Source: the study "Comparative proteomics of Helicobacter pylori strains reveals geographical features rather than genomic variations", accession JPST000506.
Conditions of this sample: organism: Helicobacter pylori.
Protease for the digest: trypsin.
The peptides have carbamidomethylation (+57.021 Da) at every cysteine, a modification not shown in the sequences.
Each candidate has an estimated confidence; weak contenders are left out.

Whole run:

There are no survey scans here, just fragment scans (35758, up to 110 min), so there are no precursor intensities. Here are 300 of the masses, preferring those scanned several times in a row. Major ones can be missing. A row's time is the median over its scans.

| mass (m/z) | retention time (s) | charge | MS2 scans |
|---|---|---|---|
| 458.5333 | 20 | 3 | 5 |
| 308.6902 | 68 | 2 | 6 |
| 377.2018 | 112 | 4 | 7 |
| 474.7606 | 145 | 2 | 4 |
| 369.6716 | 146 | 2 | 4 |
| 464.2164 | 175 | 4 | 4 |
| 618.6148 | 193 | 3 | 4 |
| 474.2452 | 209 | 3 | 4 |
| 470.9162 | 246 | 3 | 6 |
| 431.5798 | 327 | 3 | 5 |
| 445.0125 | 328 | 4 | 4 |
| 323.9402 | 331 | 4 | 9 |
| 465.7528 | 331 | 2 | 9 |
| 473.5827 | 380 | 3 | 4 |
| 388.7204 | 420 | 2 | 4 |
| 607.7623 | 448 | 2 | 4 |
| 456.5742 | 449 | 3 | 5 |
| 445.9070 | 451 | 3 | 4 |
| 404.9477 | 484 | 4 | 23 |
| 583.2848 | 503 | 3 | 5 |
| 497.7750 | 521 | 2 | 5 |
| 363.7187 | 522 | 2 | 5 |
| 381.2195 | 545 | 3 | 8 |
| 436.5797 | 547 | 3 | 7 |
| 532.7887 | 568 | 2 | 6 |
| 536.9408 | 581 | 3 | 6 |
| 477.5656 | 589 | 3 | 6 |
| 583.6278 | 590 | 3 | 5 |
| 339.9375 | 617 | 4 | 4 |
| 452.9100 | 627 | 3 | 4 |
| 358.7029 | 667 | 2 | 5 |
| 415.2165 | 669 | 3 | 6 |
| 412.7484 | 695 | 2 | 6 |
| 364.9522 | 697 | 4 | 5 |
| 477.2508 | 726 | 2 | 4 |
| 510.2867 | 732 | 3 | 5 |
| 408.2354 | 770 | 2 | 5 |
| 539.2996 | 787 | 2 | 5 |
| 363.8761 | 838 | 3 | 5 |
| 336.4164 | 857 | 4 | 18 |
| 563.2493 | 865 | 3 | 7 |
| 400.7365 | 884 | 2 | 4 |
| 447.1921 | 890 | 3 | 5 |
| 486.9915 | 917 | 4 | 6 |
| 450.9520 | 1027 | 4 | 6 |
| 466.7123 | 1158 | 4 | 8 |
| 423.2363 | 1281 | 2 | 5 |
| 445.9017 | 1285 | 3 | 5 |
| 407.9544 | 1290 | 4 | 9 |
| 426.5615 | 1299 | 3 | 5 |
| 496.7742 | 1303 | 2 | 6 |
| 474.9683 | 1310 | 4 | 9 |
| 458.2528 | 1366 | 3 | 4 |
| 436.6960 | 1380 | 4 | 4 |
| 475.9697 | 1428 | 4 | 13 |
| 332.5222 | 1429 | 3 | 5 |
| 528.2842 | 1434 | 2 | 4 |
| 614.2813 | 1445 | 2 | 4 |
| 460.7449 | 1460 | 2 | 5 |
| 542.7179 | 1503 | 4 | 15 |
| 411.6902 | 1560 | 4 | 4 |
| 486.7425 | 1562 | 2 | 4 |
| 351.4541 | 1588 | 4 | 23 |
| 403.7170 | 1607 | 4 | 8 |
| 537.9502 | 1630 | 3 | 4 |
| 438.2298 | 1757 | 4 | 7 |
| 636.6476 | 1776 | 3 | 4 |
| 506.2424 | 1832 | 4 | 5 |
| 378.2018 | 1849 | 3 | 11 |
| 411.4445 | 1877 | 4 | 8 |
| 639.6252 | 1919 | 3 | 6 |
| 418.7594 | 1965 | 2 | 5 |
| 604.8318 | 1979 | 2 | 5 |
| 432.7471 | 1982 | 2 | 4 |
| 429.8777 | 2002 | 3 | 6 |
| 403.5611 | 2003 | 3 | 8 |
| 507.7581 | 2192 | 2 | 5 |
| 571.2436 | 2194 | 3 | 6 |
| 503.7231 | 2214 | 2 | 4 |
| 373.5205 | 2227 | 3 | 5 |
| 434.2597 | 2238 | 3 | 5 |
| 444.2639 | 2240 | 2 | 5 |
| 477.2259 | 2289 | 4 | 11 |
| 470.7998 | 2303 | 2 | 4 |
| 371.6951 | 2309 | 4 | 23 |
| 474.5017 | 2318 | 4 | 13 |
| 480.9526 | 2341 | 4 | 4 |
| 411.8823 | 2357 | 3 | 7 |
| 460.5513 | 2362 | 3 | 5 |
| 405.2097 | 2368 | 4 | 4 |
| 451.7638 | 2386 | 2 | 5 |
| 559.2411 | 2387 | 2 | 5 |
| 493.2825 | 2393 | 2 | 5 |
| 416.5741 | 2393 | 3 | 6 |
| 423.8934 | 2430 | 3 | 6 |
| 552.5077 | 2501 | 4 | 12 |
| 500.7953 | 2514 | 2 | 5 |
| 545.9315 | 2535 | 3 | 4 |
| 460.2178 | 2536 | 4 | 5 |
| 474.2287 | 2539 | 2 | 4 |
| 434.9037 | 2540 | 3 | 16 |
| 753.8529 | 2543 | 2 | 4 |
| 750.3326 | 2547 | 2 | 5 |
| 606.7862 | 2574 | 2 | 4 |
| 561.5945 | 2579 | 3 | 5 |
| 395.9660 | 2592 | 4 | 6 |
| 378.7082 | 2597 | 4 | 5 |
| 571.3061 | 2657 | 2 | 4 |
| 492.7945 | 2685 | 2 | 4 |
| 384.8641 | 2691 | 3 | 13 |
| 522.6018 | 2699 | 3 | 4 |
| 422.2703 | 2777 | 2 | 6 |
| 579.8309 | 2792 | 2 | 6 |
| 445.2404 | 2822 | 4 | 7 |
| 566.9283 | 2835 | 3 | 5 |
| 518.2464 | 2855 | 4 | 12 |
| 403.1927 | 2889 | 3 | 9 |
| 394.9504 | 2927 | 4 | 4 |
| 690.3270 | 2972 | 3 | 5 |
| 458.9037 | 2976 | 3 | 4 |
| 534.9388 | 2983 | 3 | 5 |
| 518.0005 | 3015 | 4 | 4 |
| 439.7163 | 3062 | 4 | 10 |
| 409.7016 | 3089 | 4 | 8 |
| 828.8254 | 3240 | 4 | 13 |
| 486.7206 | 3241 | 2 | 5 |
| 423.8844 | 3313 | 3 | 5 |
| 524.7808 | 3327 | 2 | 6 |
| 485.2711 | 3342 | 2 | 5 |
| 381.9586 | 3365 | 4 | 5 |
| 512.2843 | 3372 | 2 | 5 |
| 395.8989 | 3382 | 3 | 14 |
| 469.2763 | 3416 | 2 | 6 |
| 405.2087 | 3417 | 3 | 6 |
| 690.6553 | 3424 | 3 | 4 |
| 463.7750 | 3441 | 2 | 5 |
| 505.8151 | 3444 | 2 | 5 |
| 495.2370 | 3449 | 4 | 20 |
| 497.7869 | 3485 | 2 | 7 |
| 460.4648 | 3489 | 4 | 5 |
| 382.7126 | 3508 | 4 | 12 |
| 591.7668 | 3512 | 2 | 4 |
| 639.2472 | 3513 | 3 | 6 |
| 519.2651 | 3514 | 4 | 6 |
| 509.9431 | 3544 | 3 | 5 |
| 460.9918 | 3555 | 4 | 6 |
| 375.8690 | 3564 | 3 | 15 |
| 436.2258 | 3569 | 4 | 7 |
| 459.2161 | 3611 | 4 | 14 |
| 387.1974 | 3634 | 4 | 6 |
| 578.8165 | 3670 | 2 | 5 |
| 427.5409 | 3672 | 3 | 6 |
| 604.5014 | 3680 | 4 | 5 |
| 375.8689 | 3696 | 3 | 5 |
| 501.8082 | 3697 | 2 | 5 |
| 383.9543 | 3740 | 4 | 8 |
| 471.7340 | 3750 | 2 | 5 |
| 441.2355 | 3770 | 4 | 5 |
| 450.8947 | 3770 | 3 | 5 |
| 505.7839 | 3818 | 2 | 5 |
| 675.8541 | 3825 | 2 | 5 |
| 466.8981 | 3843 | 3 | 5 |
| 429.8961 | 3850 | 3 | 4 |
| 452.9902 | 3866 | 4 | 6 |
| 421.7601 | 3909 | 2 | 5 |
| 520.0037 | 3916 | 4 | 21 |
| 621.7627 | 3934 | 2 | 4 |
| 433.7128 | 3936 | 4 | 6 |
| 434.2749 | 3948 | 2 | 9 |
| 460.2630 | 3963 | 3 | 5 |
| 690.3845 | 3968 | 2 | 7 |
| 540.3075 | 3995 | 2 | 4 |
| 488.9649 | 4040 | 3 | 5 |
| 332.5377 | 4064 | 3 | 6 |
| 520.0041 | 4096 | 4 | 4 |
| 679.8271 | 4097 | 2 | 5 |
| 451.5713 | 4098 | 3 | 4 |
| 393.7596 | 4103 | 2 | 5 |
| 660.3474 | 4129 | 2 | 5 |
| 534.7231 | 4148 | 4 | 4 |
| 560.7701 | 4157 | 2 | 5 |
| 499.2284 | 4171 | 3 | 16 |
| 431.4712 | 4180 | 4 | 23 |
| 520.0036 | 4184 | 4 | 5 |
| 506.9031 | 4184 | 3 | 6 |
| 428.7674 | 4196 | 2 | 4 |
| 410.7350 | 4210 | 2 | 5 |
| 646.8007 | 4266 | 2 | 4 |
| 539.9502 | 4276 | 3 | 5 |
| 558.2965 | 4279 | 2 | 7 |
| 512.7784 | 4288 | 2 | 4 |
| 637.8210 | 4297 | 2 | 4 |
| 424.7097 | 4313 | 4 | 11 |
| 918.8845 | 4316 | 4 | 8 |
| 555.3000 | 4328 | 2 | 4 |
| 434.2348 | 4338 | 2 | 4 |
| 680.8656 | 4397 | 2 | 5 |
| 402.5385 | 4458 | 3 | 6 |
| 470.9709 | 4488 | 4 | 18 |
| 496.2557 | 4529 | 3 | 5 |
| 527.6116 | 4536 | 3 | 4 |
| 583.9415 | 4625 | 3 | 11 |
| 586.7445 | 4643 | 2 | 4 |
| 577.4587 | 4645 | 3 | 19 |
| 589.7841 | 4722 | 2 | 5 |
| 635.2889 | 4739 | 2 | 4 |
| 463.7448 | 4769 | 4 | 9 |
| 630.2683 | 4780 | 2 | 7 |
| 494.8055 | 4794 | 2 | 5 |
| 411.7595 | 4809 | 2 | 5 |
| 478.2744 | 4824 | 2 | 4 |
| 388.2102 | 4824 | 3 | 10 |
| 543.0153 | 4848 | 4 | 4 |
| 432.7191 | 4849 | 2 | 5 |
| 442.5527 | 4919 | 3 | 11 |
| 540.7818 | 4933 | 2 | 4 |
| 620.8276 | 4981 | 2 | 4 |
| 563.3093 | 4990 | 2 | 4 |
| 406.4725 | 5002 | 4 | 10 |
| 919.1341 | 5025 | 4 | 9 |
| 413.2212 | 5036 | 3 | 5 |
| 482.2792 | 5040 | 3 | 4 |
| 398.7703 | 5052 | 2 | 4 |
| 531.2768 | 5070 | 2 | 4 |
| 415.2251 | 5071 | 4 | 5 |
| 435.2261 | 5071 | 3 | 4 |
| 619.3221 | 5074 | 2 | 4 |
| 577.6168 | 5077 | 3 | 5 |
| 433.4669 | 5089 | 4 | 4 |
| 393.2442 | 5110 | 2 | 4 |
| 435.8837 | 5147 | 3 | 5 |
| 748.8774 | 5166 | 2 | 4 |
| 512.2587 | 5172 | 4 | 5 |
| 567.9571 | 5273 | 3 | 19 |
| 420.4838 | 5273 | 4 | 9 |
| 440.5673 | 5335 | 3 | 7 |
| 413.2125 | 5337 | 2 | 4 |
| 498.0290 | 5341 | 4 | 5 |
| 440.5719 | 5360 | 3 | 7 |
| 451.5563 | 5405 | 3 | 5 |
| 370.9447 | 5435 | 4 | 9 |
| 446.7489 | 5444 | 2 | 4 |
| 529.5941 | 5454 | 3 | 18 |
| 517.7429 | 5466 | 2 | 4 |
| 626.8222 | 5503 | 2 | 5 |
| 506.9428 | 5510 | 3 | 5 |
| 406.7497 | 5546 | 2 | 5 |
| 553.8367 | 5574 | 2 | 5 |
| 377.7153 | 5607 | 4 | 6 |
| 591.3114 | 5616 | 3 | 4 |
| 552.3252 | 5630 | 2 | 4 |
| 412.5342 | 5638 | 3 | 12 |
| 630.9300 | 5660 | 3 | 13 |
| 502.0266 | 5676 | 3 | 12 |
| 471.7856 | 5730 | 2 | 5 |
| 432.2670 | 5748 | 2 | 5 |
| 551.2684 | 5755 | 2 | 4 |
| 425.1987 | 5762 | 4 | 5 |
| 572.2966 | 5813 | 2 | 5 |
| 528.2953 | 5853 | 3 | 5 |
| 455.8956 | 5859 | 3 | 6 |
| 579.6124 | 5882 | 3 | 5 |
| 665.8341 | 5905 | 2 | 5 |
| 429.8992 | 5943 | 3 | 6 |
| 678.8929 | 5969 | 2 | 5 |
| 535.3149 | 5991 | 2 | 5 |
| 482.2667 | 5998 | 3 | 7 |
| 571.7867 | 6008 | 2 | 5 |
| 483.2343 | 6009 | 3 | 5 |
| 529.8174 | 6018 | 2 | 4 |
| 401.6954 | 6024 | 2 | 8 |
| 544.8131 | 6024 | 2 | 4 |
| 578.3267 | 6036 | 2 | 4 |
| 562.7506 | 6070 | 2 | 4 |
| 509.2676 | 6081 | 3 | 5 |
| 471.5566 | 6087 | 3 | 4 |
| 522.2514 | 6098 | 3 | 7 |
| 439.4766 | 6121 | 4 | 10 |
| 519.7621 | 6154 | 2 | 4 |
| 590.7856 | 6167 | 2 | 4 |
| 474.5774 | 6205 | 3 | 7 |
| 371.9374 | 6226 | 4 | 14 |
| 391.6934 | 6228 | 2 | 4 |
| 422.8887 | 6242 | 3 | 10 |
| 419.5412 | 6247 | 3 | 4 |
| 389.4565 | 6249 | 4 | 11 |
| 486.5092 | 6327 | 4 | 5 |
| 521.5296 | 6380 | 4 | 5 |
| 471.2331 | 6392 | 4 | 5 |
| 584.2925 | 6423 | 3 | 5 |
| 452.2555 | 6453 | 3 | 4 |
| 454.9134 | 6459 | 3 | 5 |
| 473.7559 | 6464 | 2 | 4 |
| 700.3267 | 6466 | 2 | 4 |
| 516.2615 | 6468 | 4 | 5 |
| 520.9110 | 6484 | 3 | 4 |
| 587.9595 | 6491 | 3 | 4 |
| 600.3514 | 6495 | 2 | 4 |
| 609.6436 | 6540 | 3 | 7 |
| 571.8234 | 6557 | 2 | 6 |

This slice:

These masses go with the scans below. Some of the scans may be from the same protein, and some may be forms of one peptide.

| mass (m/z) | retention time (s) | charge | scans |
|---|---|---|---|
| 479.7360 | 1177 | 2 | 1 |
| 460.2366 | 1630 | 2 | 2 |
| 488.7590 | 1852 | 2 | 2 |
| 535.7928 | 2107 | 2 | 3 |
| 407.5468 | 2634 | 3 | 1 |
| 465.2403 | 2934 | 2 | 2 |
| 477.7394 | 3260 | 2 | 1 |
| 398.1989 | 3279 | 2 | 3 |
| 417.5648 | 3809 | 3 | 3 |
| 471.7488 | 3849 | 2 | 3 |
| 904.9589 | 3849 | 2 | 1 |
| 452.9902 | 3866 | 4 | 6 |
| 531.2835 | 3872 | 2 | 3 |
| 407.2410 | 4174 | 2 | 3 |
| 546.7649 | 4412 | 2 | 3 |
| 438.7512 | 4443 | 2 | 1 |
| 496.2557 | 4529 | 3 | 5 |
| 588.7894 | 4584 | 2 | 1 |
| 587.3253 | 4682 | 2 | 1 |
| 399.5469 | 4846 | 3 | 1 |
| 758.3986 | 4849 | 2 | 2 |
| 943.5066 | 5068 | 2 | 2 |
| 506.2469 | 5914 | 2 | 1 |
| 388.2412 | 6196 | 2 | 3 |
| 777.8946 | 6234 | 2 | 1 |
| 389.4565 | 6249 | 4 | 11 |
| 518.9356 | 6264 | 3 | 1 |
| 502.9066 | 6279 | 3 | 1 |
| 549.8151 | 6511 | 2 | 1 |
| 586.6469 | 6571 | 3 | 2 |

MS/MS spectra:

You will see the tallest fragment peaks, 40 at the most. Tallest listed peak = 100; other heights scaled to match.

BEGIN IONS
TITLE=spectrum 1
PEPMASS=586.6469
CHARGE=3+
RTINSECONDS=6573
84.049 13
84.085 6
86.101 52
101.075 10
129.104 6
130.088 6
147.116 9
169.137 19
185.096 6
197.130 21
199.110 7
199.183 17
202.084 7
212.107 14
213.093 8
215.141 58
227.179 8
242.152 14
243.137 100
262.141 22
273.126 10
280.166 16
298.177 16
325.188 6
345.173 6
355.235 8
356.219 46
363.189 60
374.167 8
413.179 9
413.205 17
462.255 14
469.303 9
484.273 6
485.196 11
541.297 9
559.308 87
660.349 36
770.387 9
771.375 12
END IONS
Annotation: b2 (243.137), y5 (559.308), y3 (363.189), a2 (215.141), b3 (356.219), y6 (660.349), y2 (262.141), internal-PV (197.130), internal-PVTD (413.205), internal-TPV-H2O (280.166), internal-TPV (298.177), internal-IQ (242.152), y4 (462.255), y5-H2O (541.297), b4 (469.303), internal-IIQ (355.235), internal-TSNA (374.167), internal-TP (199.110), internal-SN (202.084), y3-H2O (345.173), y1-H2O (129.104), y1-NH3 (130.088)
Proposed peptide: IEIIQTSNAQTPVTDK, probability 0.60 / IEILQTSNAQTPVTDK, probability 0.35
These differ only by I and L, which have the same mass.
Protein: Superoxide dismutase [Fe] (sodB, P43312)

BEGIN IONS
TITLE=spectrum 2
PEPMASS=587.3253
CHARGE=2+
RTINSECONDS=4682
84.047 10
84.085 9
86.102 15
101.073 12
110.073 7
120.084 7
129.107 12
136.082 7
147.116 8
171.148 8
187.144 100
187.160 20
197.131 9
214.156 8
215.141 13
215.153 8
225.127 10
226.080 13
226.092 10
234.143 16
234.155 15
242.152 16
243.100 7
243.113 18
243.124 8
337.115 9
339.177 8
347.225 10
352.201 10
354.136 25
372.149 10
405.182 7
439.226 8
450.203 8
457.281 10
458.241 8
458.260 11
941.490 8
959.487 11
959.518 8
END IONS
Annotation: a2 (187.144), y2 (234.143), b2 (215.141), y4-NH3 (458.260), y4-H2O (457.281), y3 (347.225), b2-H2O (197.131), y1 (147.116), y8-H2O (941.490), y8 (959.518)
Proposed peptide: TLENQIQISK, probability 0.90
Protein: a variant or close relative of Lipase (B0X69_02455, A0A4Y4X1Q0)

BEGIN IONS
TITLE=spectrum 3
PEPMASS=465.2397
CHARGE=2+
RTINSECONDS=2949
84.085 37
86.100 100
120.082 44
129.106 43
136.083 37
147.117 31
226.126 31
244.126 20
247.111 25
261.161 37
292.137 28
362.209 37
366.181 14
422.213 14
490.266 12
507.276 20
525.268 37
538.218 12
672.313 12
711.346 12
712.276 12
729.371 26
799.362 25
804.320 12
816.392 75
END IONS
Annotation: L/I immonium (86.100), y7 (816.392), F immonium (120.082), y3 (362.209), y2 (261.161), y4 (525.268), y1 (147.117), y6 (729.371), y7-NH3 (799.362), y2-NH3 (244.126), y6-H2O (711.346)
Proposed peptide: ISGFYTNK, probability 0.99
Protein: Demethylmenaquinone methyltransferase (menG, O26017)

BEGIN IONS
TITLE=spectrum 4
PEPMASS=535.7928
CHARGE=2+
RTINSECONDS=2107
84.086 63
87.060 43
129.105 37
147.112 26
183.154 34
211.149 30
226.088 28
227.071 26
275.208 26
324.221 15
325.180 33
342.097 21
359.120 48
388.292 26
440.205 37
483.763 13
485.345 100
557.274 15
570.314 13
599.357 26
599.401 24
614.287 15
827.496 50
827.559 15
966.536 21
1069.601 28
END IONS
Annotation: y4 (485.345), y7 (827.496), b3 (359.120), y3 (388.292), y1 (147.112), y2 (275.208), b3-NH3 (342.097)
Proposed peptide: NEDLNPLKK, probability 0.99
Protein: Small ribosomal subunit protein bS1 (rpsA, P56008)

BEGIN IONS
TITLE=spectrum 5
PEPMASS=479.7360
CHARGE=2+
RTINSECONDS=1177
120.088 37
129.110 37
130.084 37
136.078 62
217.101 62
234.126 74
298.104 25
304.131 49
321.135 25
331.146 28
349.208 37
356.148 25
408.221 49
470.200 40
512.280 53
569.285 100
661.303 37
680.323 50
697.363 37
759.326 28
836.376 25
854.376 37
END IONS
Annotation: y5 (569.285), a2 (234.126), Y immonium (136.078), y4 (512.280), y6-NH3 (680.323), y1-NH3 (130.084), y3 (349.208), y6 (697.363)
Proposed peptide: NFQGYTTK, probability 0.99
Protein: Oxygen-independent coproporphyrinogen III oxidase (hemN, O25376)

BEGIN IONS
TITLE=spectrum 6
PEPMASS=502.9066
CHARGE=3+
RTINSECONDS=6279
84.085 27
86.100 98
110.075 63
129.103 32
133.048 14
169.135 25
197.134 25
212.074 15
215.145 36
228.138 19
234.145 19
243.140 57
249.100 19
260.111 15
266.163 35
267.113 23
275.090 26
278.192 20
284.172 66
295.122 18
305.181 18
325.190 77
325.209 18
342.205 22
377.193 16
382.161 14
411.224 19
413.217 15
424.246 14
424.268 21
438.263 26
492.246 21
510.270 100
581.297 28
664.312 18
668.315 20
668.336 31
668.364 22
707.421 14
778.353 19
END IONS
Annotation: y1-H2O (129.103), b3 (342.205), y2 (234.145), y7 (778.353), y3 (305.181), y6 (664.312)
Proposed peptide: LEVCNINMNNASK, probability 0.90
Protein: ABC transporter ATP-binding protein (AA977_03485, A0A1A9HEN1)

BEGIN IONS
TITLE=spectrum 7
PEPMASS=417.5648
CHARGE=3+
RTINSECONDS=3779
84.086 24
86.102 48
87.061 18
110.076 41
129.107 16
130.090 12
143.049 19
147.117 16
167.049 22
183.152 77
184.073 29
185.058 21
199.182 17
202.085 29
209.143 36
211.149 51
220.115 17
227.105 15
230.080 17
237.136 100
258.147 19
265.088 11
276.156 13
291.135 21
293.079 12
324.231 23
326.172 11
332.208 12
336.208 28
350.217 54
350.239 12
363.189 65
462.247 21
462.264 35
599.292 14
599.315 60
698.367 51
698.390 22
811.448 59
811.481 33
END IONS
Annotation: y3 (363.189), y5 (599.315), y4 (462.264), y7 (811.481), a2 (202.085), internal-VHV (336.208), internal-PII (324.231), y6 (698.390), y2-H2O (258.147), b2 (230.080), y1 (147.117), y2 (276.156), y1-NH3 (130.090), internal-DPI (326.172)
Proposed peptide: NDPIIVHVSEK, probability 0.99
Protein: Small ribosomal subunit protein bS1 (rpsA, P56008)

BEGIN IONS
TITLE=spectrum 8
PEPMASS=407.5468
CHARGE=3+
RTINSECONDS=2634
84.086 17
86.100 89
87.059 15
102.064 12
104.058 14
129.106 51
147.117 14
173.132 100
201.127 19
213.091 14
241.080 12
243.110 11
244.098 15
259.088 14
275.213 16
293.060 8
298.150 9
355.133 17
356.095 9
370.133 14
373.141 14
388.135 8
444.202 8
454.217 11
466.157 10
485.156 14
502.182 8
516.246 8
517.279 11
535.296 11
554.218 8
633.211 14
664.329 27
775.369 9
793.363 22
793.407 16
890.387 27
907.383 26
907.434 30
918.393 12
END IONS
Annotation: a2 (173.132), L/I immonium (86.100), y7 (907.434), y7-NH3 (890.387), y5 (664.329), y6 (793.363), b2 (201.127), y2 (275.213), y1 (147.117), internal-NEE (373.141), y7++ (454.217), y4-H2O (517.279), y4 (535.296), y6-H2O (775.369), internal-NEEE (502.182)
Proposed peptide: ISLNEEEMKK, probability 0.99
Protein: Peptidylprolyl isomerase (F7218_04270, A0A7K1P075)

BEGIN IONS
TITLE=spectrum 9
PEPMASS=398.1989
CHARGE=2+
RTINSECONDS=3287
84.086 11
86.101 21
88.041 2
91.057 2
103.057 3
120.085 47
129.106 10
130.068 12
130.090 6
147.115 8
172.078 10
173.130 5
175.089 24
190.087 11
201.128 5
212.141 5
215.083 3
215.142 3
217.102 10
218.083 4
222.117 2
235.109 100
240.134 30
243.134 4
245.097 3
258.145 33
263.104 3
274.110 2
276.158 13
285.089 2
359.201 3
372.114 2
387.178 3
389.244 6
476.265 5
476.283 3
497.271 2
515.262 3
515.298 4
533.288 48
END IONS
Annotation: a2 (235.109), y5 (533.288), y2-H2O (258.145), y2 (276.158), y1 (147.115), y3 (389.244), y4 (476.265), internal-LE (243.134), b2-H2O (245.097), b2 (263.104), internal-LE-CO (215.142), a1 (88.041)
Proposed peptide: DFGSLEK, probability 0.99
Protein: Superoxide dismutase [Fe] (sodB, P43312)

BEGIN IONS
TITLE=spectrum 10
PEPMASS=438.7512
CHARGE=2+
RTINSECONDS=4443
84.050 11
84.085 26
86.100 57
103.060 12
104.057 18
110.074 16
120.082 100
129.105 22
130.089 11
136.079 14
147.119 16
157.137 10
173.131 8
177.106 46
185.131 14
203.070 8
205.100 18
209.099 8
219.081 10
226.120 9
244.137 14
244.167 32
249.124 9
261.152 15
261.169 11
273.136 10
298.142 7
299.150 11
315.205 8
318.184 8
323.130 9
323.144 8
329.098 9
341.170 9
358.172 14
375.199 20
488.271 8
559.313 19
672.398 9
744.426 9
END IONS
Annotation: F immonium (120.082), y3 (375.199), y5 (559.313), b2 (205.100), y2 (261.152), y3-NH3 (358.172), y6 (672.398), b3 (318.184)
Proposed peptide: GFIAINNK, probability 0.95
Protein: Peptidylprolyl isomerase (F7218_04270, A0A7K1P075)

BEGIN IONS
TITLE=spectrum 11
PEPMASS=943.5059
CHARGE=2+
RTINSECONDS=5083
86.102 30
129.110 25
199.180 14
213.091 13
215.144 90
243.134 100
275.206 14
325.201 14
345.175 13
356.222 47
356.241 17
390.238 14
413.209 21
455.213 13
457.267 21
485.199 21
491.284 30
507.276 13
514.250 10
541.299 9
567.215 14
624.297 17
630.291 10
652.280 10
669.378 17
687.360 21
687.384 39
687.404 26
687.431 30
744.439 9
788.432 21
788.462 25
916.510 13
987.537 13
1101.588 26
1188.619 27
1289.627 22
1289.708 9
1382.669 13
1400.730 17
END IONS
Annotation: b2 (243.134), b3 (356.222), y4 (491.284), y11 (1188.619), y6 (687.404), y10 (1101.588), y7 (788.462), y3 (390.238), y2 (275.206), internal-TDK (345.175), y8 (916.510), y9 (987.537), internal-PVTDK (541.299)
Proposed peptide: IEIIQTSNAQTPVTDKK, probability 0.60 / IEILQTSNAQTPVTDKK, probability 0.35
These differ only by I and L, which have the same mass.
Protein: Superoxide dismutase [Fe] (sodB, P43312)

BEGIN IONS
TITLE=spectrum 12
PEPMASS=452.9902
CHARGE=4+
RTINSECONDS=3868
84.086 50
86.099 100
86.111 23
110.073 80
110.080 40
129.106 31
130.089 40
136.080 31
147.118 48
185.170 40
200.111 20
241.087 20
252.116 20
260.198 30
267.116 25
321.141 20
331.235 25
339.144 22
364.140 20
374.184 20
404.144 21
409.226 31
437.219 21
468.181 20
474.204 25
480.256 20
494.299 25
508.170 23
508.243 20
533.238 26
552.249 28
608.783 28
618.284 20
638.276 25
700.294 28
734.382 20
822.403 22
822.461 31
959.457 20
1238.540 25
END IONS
Annotation: L/I immonium (86.099), H immonium (110.073), y2 (260.198), y4 (494.299), y3 (331.235), internal-SNH (339.144), internal-SNHE (468.181), y8++ (480.256), y6-NH3 (734.382)
Proposed peptide: VLSNHEGLHAQEYAIK, probability 0.90
Protein: Lipase (B0X69_02455, A0A4Y4X1Q0)

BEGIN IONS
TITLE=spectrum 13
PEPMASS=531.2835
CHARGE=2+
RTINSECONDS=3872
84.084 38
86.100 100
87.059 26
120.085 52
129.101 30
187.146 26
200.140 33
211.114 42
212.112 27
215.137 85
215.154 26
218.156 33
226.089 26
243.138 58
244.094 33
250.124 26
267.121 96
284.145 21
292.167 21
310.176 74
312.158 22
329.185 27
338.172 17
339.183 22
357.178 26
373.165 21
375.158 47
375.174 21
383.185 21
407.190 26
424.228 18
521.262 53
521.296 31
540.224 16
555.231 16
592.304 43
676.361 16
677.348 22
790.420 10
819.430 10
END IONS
Annotation: a2 (215.137), y2 (310.176), b2 (243.138), y4 (521.262), y5 (592.304), y1-H2O (129.101), a3 (329.185), b3 (357.178), y3-NH3 (407.190), y2-H2O (292.167), y7 (819.430)
Proposed peptide: LENLAPNYK, probability 0.99
Protein: 7-carboxy-7-deazaguanine synthase (queE, A0A1Q9J8C4)

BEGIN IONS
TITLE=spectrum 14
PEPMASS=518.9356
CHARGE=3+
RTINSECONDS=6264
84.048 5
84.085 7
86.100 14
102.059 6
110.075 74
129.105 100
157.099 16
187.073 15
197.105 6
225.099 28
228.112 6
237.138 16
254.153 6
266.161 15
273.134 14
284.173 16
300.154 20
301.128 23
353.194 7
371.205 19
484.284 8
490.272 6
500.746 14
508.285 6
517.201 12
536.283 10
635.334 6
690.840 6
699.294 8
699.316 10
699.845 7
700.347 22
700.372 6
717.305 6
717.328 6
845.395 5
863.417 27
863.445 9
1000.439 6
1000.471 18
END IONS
Annotation: y7 (863.417), internal-EGL (300.154), y3 (371.205), y8 (1000.471), y2 (284.173), b2 (157.099), y2-H2O (266.161), y8++ (500.746), internal-HYSE (517.201), y4 (484.284), y12++ (699.845), y3-H2O (353.194), y11++ (635.334), y12-H2O++ (690.840), y6 (700.372)
Proposed peptide: GVEGLVHYSEISHK, probability 0.98
Protein: a variant or close relative of Small ribosomal subunit protein bS1 (rpsA, P56008)

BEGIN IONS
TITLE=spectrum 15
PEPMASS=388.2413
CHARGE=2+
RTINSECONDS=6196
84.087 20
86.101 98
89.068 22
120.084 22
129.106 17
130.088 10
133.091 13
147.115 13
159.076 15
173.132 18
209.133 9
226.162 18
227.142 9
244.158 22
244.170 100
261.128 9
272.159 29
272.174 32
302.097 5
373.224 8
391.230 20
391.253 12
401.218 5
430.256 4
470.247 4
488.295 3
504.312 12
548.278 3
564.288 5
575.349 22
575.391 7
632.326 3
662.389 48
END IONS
Annotation: y2 (244.170), y6 (662.389), b3 (272.159), y5 (575.349), y3 (391.230), a2 (173.132), internal-SA (159.076), y1 (147.115), y4 (504.312), y1-NH3 (130.088), y2-NH3 (227.142), y3-H2O (373.224)
Proposed peptide: ISALFPK, probability 0.99
Protein: Peptidylprolyl isomerase (F7218_04270, A0A7K1P075)

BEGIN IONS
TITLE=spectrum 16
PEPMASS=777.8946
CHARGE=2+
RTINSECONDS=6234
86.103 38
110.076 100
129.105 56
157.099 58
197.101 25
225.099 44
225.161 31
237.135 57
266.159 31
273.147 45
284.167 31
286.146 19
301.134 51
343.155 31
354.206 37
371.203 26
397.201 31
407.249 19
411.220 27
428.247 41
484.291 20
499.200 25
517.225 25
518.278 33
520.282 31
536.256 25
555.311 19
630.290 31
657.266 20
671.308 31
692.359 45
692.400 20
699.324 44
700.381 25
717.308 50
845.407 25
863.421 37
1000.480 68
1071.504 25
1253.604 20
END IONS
Same neutral mass as scan 14, at another charge. Recurring here: that scan's b2, y2, y3, y4, y7 and y8.
Annotation: y8 (1000.480), b2 (157.099), b7 (692.359), y7 (863.421), b4 (343.155), y2-H2O (266.159), y2 (284.167), y3 (371.203), b10++ (536.256), y7-H2O (845.407), b10 (1071.504), b12-H2O (1253.604), y4 (484.291), b6 (555.311)
Proposed peptide: GVEGLVHYSEISHK, probability 0.90 / GIDGLVHYSEISHK, probability 0.10
Different peptides fit this precursor.
Protein: a variant or close relative of Small ribosomal subunit protein bS1 (rpsA, P56008)

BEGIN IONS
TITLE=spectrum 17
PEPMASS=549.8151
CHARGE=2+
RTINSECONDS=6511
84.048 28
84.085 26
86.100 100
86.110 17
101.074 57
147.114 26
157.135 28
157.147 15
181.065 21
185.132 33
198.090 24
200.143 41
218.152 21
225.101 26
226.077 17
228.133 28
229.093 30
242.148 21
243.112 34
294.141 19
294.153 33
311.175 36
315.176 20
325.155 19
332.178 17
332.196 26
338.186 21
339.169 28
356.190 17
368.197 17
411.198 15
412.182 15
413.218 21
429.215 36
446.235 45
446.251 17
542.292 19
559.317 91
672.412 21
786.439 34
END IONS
Annotation: L/I immonium (86.100), y5 (559.317), y4 (446.235), y2-H2O (200.143), y4-NH3 (429.215), y7 (786.439), b2 (185.132), a2 (157.135), y1 (147.114), y3 (332.196), y2 (218.152), y6 (672.412), internal-LNNA (413.218), y5-NH3 (542.292)
Proposed peptide: ALQNILNNAK, probability 0.99
Protein: 7-carboxy-7-deazaguanine synthase (queE, A0A1Q9J8C4)

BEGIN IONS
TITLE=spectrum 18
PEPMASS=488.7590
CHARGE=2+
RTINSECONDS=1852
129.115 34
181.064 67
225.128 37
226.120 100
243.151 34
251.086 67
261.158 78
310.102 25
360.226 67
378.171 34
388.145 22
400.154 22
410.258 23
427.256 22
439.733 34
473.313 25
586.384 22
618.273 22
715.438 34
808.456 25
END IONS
Annotation: y2 (261.158), y3 (360.226), y6 (715.438), y4 (473.313), y5 (586.384)
Proposed peptide: NM[Oxidation]ELLVNK, probability 0.99
Protein: Lipase (B0X69_02455, A0A4Y4X1Q0)

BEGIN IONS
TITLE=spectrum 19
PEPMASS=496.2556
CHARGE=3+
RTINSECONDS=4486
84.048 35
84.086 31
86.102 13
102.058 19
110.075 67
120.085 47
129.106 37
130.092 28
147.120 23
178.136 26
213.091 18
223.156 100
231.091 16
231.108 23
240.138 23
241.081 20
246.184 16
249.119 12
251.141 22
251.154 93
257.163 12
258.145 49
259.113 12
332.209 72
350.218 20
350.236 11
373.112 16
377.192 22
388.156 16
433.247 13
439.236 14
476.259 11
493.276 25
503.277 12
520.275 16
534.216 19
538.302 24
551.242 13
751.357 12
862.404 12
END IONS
Annotation: a2 (223.156), b2 (251.154), b3-H2O (332.209), y2-NH3 (258.145), y4 (493.276), b5 (538.302), b3 (350.218), y6 (751.357), y4-NH3 (476.259)
Proposed peptide: HLVTSPTEEFAQK, probability 0.90
Protein: Small ribosomal subunit protein bS1 (rpsA, P56008)

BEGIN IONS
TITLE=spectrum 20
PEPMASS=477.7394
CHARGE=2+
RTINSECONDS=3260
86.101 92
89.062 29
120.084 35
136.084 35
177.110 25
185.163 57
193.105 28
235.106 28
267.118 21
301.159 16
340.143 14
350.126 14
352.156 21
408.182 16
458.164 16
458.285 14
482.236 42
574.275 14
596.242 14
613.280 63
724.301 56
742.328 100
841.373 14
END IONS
Annotation: y6 (742.328), y5 (613.280), a2 (185.163), y6-H2O (724.301), y4 (482.236), y3-NH3 (408.182), y5-NH3 (596.242), y7 (841.373)
Proposed peptide: LVEMGYSR, probability 0.99
Protein: UvrABC system protein B (uvrB, P94846)

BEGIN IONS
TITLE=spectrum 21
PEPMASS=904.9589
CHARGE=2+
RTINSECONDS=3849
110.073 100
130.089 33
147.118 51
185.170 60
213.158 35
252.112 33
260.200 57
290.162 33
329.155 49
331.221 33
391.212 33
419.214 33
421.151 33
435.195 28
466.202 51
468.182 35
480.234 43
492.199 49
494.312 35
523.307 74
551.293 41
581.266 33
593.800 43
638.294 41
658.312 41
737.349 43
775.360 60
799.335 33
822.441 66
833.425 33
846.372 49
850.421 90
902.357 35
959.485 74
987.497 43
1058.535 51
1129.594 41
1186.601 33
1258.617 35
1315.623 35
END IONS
Annotation: H immonium (110.073), y8 (959.485), y7 (822.441), b14++ (775.360), y2 (260.200), internal-HAQE (466.202), b10 (1058.535), b9 (987.497), b11++ (593.800), b7 (737.349), b5 (551.293), b12++ (658.312), y10 (1129.594), b2 (213.158), internal-SNHE (468.182), b12 (1315.623), y1-NH3 (130.089), b8-NH3 (833.425), b11 (1186.601)
Proposed peptide: VLSNHEGLHAQEYAIK, probability 0.99
Protein: Lipase (B0X69_02455, A0A4Y4X1Q0)

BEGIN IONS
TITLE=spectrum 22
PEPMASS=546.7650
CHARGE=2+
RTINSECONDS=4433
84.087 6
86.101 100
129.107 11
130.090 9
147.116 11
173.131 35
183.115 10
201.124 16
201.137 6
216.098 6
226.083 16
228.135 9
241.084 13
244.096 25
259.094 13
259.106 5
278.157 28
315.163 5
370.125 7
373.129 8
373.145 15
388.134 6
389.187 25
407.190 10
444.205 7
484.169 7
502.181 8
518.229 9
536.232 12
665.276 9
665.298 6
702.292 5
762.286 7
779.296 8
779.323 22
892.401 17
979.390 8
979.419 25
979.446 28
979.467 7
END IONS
Relative to scan 8, this peptide measures about 128.10 Da lighter. The peaks in common include scan 8's b2. Shifted by that mass: scan 8's y4 to 407.190 (y3 here), y5 to 536.232 (y4 here), y6 to 665.276 (y5 here), y7 to 779.323 (y6 here).
Annotation: a2 (173.131), y2 (278.157), y8 (979.446), y3-H2O (389.187), y6 (779.323), y7 (892.401), b2 (201.124), y4 (536.232), b2-H2O (183.115), y3 (407.190), y5 (665.276), y4-H2O (518.229), internal-SLNE (444.205), y6-NH3 (762.286), internal-EEE-H2O (370.125), internal-EEE (388.134), internal-SLN (315.163)
Proposed peptide: ISLNEEEMK, probability 0.99
Protein: Peptidylprolyl isomerase (F7218_04270, A0A7K1P075)

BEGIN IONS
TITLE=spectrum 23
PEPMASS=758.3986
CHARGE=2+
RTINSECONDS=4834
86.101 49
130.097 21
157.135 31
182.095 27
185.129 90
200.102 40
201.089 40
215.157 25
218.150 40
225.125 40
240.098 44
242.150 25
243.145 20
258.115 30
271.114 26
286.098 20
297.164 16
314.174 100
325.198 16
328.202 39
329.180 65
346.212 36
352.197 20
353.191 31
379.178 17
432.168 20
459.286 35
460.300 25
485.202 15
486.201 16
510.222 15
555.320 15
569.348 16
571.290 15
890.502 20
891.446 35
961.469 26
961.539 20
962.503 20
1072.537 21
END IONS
Annotation: b3 (314.174), b2 (185.129), y3-NH3 (329.180), y2 (218.150), y3-H2O (328.202), y3 (346.212), y4 (459.286), a2 (157.135), y10-NH3 (1072.537), b5 (555.320)
Proposed peptide: LAELQASSEQIQAK, probability 0.90
Protein: Lipase (B0X69_02455, A0A4Y4X1Q0)

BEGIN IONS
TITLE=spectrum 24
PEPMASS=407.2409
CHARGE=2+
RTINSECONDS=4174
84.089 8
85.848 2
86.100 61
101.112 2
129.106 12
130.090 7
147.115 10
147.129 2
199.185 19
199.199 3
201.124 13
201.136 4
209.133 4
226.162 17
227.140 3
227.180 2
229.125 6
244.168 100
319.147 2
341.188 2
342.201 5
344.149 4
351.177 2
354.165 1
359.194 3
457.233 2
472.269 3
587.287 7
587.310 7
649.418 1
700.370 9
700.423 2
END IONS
Annotation: y2 (244.168), L/I immonium (86.100), a2 (199.185), y1 (147.115), y5 (587.310), b3 (342.201), internal-DID (344.149), y2-NH3 (227.140), y4 (472.269), y3 (359.194), internal-IDID (457.233), y3-H2O (341.188), b2 (227.180)
Proposed peptide: IIDIDPK, probability 0.99
Protein: Small ribosomal subunit protein bS1 (rpsA, P56008)

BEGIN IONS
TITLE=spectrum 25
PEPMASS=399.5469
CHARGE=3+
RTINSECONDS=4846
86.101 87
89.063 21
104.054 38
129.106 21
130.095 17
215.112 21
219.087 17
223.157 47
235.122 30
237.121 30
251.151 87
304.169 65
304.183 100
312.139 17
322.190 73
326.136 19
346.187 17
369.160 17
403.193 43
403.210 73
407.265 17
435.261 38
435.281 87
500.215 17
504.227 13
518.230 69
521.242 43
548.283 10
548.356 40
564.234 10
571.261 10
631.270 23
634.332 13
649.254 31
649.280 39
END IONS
Annotation: b3-H2O (304.183), b2 (251.151), b4 (435.281), y4 (403.210), b3 (322.190), y5 (518.230), a2 (223.157), b5 (548.356), y6 (649.280), M immonium (104.054), y6-H2O (631.270), y2-NH3 (215.112), y3 (346.187), y5-H2O (500.215)
Proposed peptide: HLAIIMDGNGR, probability 0.99
Protein: Isoprenyl transferase (uppS, A0AAD1DAH4)

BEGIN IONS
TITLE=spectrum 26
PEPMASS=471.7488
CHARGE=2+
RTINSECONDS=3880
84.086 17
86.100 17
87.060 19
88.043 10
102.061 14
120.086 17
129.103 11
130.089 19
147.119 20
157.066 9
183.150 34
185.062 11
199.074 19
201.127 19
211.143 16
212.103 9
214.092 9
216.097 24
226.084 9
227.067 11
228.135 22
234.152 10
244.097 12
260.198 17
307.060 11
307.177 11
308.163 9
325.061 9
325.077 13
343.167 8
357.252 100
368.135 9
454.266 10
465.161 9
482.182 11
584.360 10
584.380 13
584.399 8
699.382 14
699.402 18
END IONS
Against scan 4, this peptide measures about 128.09 Da lighter. Shifted by that mass: that scan's y3 to 260.198 (y2 here), y4 to 357.252 (y3 here), y7 to 699.402 (y6 here).
Annotation: y3 (357.252), a2 (216.097), y1-NH3 (130.089), y6 (699.402), y2 (260.198), y5 (584.380), b2 (244.097), b2-NH3 (227.067), y1-H2O (129.103), y4-NH3 (454.266), b2-H2O (226.084)
Proposed peptide: NEDLNPLK, probability 0.98
Protein: Small ribosomal subunit protein bS1 (rpsA, P56008)

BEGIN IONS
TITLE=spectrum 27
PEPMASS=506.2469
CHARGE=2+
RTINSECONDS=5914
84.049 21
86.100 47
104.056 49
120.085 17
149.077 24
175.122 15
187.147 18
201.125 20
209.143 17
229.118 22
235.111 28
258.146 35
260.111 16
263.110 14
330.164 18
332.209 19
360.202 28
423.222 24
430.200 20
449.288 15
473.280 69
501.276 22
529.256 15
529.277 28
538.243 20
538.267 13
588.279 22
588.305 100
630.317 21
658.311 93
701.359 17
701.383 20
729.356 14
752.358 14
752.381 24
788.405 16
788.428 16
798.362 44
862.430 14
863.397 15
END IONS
Annotation: y2-H2O (258.146), y3 (423.222), y6 (752.381), y4 (538.243), b2 (260.111), y7-H2O (862.430)
Proposed peptide: MQTIDFEK, probability 0.90
Protein: Oxygen-independent coproporphyrinogen III oxidase (hemN, O25376)

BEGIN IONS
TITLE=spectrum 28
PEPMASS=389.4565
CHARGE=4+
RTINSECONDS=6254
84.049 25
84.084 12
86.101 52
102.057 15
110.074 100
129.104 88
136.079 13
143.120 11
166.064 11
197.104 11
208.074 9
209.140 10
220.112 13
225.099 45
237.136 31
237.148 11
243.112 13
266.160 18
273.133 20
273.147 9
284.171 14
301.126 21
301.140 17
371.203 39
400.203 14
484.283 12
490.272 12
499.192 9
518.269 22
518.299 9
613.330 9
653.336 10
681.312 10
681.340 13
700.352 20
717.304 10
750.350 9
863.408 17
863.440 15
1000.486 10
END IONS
Annotation: H immonium (110.074), y3 (371.203), y6 (700.352), y2-H2O (266.160), y7 (863.440), y2 (284.171), y4 (484.283), a2 (143.120), y8 (1000.486), y5 (613.330)
Proposed peptide: GIDGLVHYSEISHK, probability 0.55 / GVEGLVHYSEISHK, probability 0.35
Different peptides fit this precursor.

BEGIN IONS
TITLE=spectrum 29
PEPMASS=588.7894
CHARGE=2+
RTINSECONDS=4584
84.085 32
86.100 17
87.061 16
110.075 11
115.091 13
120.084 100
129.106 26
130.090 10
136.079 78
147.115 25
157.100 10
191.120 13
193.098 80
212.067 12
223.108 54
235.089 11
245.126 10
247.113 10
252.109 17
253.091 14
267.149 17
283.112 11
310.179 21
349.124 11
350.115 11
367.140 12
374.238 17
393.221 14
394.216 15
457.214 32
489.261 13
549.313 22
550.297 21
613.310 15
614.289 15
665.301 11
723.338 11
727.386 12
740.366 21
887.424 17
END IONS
Annotation: F immonium (120.084), y1 (147.115), y6 (740.366), y3 (374.238), y7 (887.424), y4 (489.261), y6-NH3 (723.338)
Proposed peptide: AAFFNHDNLK, probability 0.99
Protein: a variant or close relative of Oxygen-independent coproporphyrinogen III oxidase (hemN, O25376)

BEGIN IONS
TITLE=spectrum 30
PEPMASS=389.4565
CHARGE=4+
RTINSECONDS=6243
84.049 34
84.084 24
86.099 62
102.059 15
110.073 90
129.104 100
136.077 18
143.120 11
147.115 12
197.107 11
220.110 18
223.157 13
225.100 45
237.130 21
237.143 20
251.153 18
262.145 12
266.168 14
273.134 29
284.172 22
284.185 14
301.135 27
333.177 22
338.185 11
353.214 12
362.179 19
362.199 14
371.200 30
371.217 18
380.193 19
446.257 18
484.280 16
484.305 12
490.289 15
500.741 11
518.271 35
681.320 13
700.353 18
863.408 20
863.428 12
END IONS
Annotation: H immonium (110.073), L/I immonium (86.099), y3 (371.200), y2 (284.172), y6 (700.353), Y immonium (136.077), y4 (484.280), y1 (147.115), y7 (863.428), a2 (143.120), y8++ (500.741)
Proposed peptide: GIDGLVHYSEISHK, probability 0.55 / GVEGLVHYSEISHK, probability 0.35
Different peptides fit this precursor.

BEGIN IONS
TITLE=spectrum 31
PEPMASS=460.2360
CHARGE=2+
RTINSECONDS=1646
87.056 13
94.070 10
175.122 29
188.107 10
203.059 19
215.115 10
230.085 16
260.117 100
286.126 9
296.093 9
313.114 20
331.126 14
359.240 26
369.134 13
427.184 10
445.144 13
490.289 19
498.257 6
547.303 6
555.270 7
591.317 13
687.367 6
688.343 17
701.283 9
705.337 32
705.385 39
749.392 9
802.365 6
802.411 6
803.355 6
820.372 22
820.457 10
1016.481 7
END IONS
Annotation: y6 (705.385), y1 (175.122), y3 (359.240), y4 (490.289), y6-NH3 (688.343), N immonium (87.056), y7-H2O (802.411), y6-H2O (687.367)
Proposed peptide: VDNTMALR, probability 0.99
Protein: Orotate phosphoribosyltransferase (pyrE, A0A1A9HBE0)

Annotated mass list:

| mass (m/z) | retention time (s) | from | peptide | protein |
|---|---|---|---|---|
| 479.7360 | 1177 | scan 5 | NFQGYTTK | hemN |
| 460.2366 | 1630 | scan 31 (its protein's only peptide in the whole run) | VDNTMALR | pyrE (rests on one peptide) |
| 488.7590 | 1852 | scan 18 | NM[Oxidation]ELLVNK | Lipase (A0A4Y4X1Q0) |
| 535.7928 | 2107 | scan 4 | NEDLNPLKK | rpsA |
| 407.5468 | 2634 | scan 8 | ISLNEEEMKK | Peptidylprolyl isomerase (A0A7K1P075) |
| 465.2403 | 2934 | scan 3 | ISGFYTNK | menG |
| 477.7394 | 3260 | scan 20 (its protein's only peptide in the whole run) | LVEMGYSR | uvrB (rests on one peptide) |
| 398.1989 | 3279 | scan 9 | DFGSLEK | sodB |
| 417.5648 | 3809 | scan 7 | NDPIIVHVSEK | rpsA |
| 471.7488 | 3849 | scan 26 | NEDLNPLK | rpsA |
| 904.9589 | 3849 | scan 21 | VLSNHEGLHAQEYAIK | Lipase (A0A4Y4X1Q0) |
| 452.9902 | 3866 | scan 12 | VLSNHEGLHAQEYAIK | Lipase (A0A4Y4X1Q0) |
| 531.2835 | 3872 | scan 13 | LENLAPNYK | queE |
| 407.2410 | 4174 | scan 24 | IIDIDPK | rpsA |
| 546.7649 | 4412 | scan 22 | ISLNEEEMK | Peptidylprolyl isomerase (A0A7K1P075) |
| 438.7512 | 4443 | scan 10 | GFIAINNK | Peptidylprolyl isomerase (A0A7K1P075) |
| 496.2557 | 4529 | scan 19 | HLVTSPTEEFAQK | rpsA |
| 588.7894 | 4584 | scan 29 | AAFFNHDNLK | a variant or close relative of hemN |
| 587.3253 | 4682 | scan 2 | TLENQIQISK | a variant or close relative of Lipase (A0A4Y4X1Q0) |
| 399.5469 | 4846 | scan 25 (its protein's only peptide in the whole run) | HLAIIMDGNGR | uppS (rests on one peptide) |
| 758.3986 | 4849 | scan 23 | LAELQASSEQIQAK | Lipase (A0A4Y4X1Q0) |
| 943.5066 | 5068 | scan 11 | IEIIQTSNAQTPVTDKK (I or L uncertain) | sodB |
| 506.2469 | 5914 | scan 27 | MQTIDFEK | hemN |
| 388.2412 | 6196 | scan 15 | ISALFPK | Peptidylprolyl isomerase (A0A7K1P075) |
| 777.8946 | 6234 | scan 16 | GVEGLVHYSEISHK | a variant or close relative of rpsA |
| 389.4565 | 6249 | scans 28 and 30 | GIDGLVHYSEISHK (uncertain) | - |
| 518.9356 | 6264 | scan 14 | GVEGLVHYSEISHK | a variant or close relative of rpsA |
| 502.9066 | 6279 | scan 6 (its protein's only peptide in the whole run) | LEVCNINMNNASK | ABC transporter ATP-binding protein (A0A1A9HEN1) (rests on one peptide) |
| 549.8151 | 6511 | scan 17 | ALQNILNNAK | queE |
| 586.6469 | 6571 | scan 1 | IEIIQTSNAQTPVTDK (I or L uncertain) | sodB |

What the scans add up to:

- Scans 1, 9 and 11: 3 peptides of Superoxide dismutase [Fe] (sodB, P43312). These scans cover residues 98-104 and 133-149 of its 213 residues.
- Scans 2, 12, 18, 21 and 23: 4 peptides of Lipase (B0X69_02455, A0A4Y4X1Q0) or of its close relatives.
- Scans 4, 7, 14, 16, 19, 24 and 26: 6 peptides of Small ribosomal subunit protein bS1 (rpsA, P56008) or of its close relatives.
- Scans 5, 27 and 29: 3 peptides of Oxygen-independent coproporphyrinogen III oxidase (hemN, O25376) or of its close relatives.
- Scans 8, 10, 15 and 22: 4 peptides of Peptidylprolyl isomerase (F7218_04270, A0A7K1P075). These scans cover residues 165-171, 203-212 and 426-433 of its 487 residues.
- Scans 13 and 17: 2 peptides of 7-carboxy-7-deazaguanine synthase (queE, A0A1Q9J8C4). These scans cover residues 79-87 and 163-172 of its 251 residues.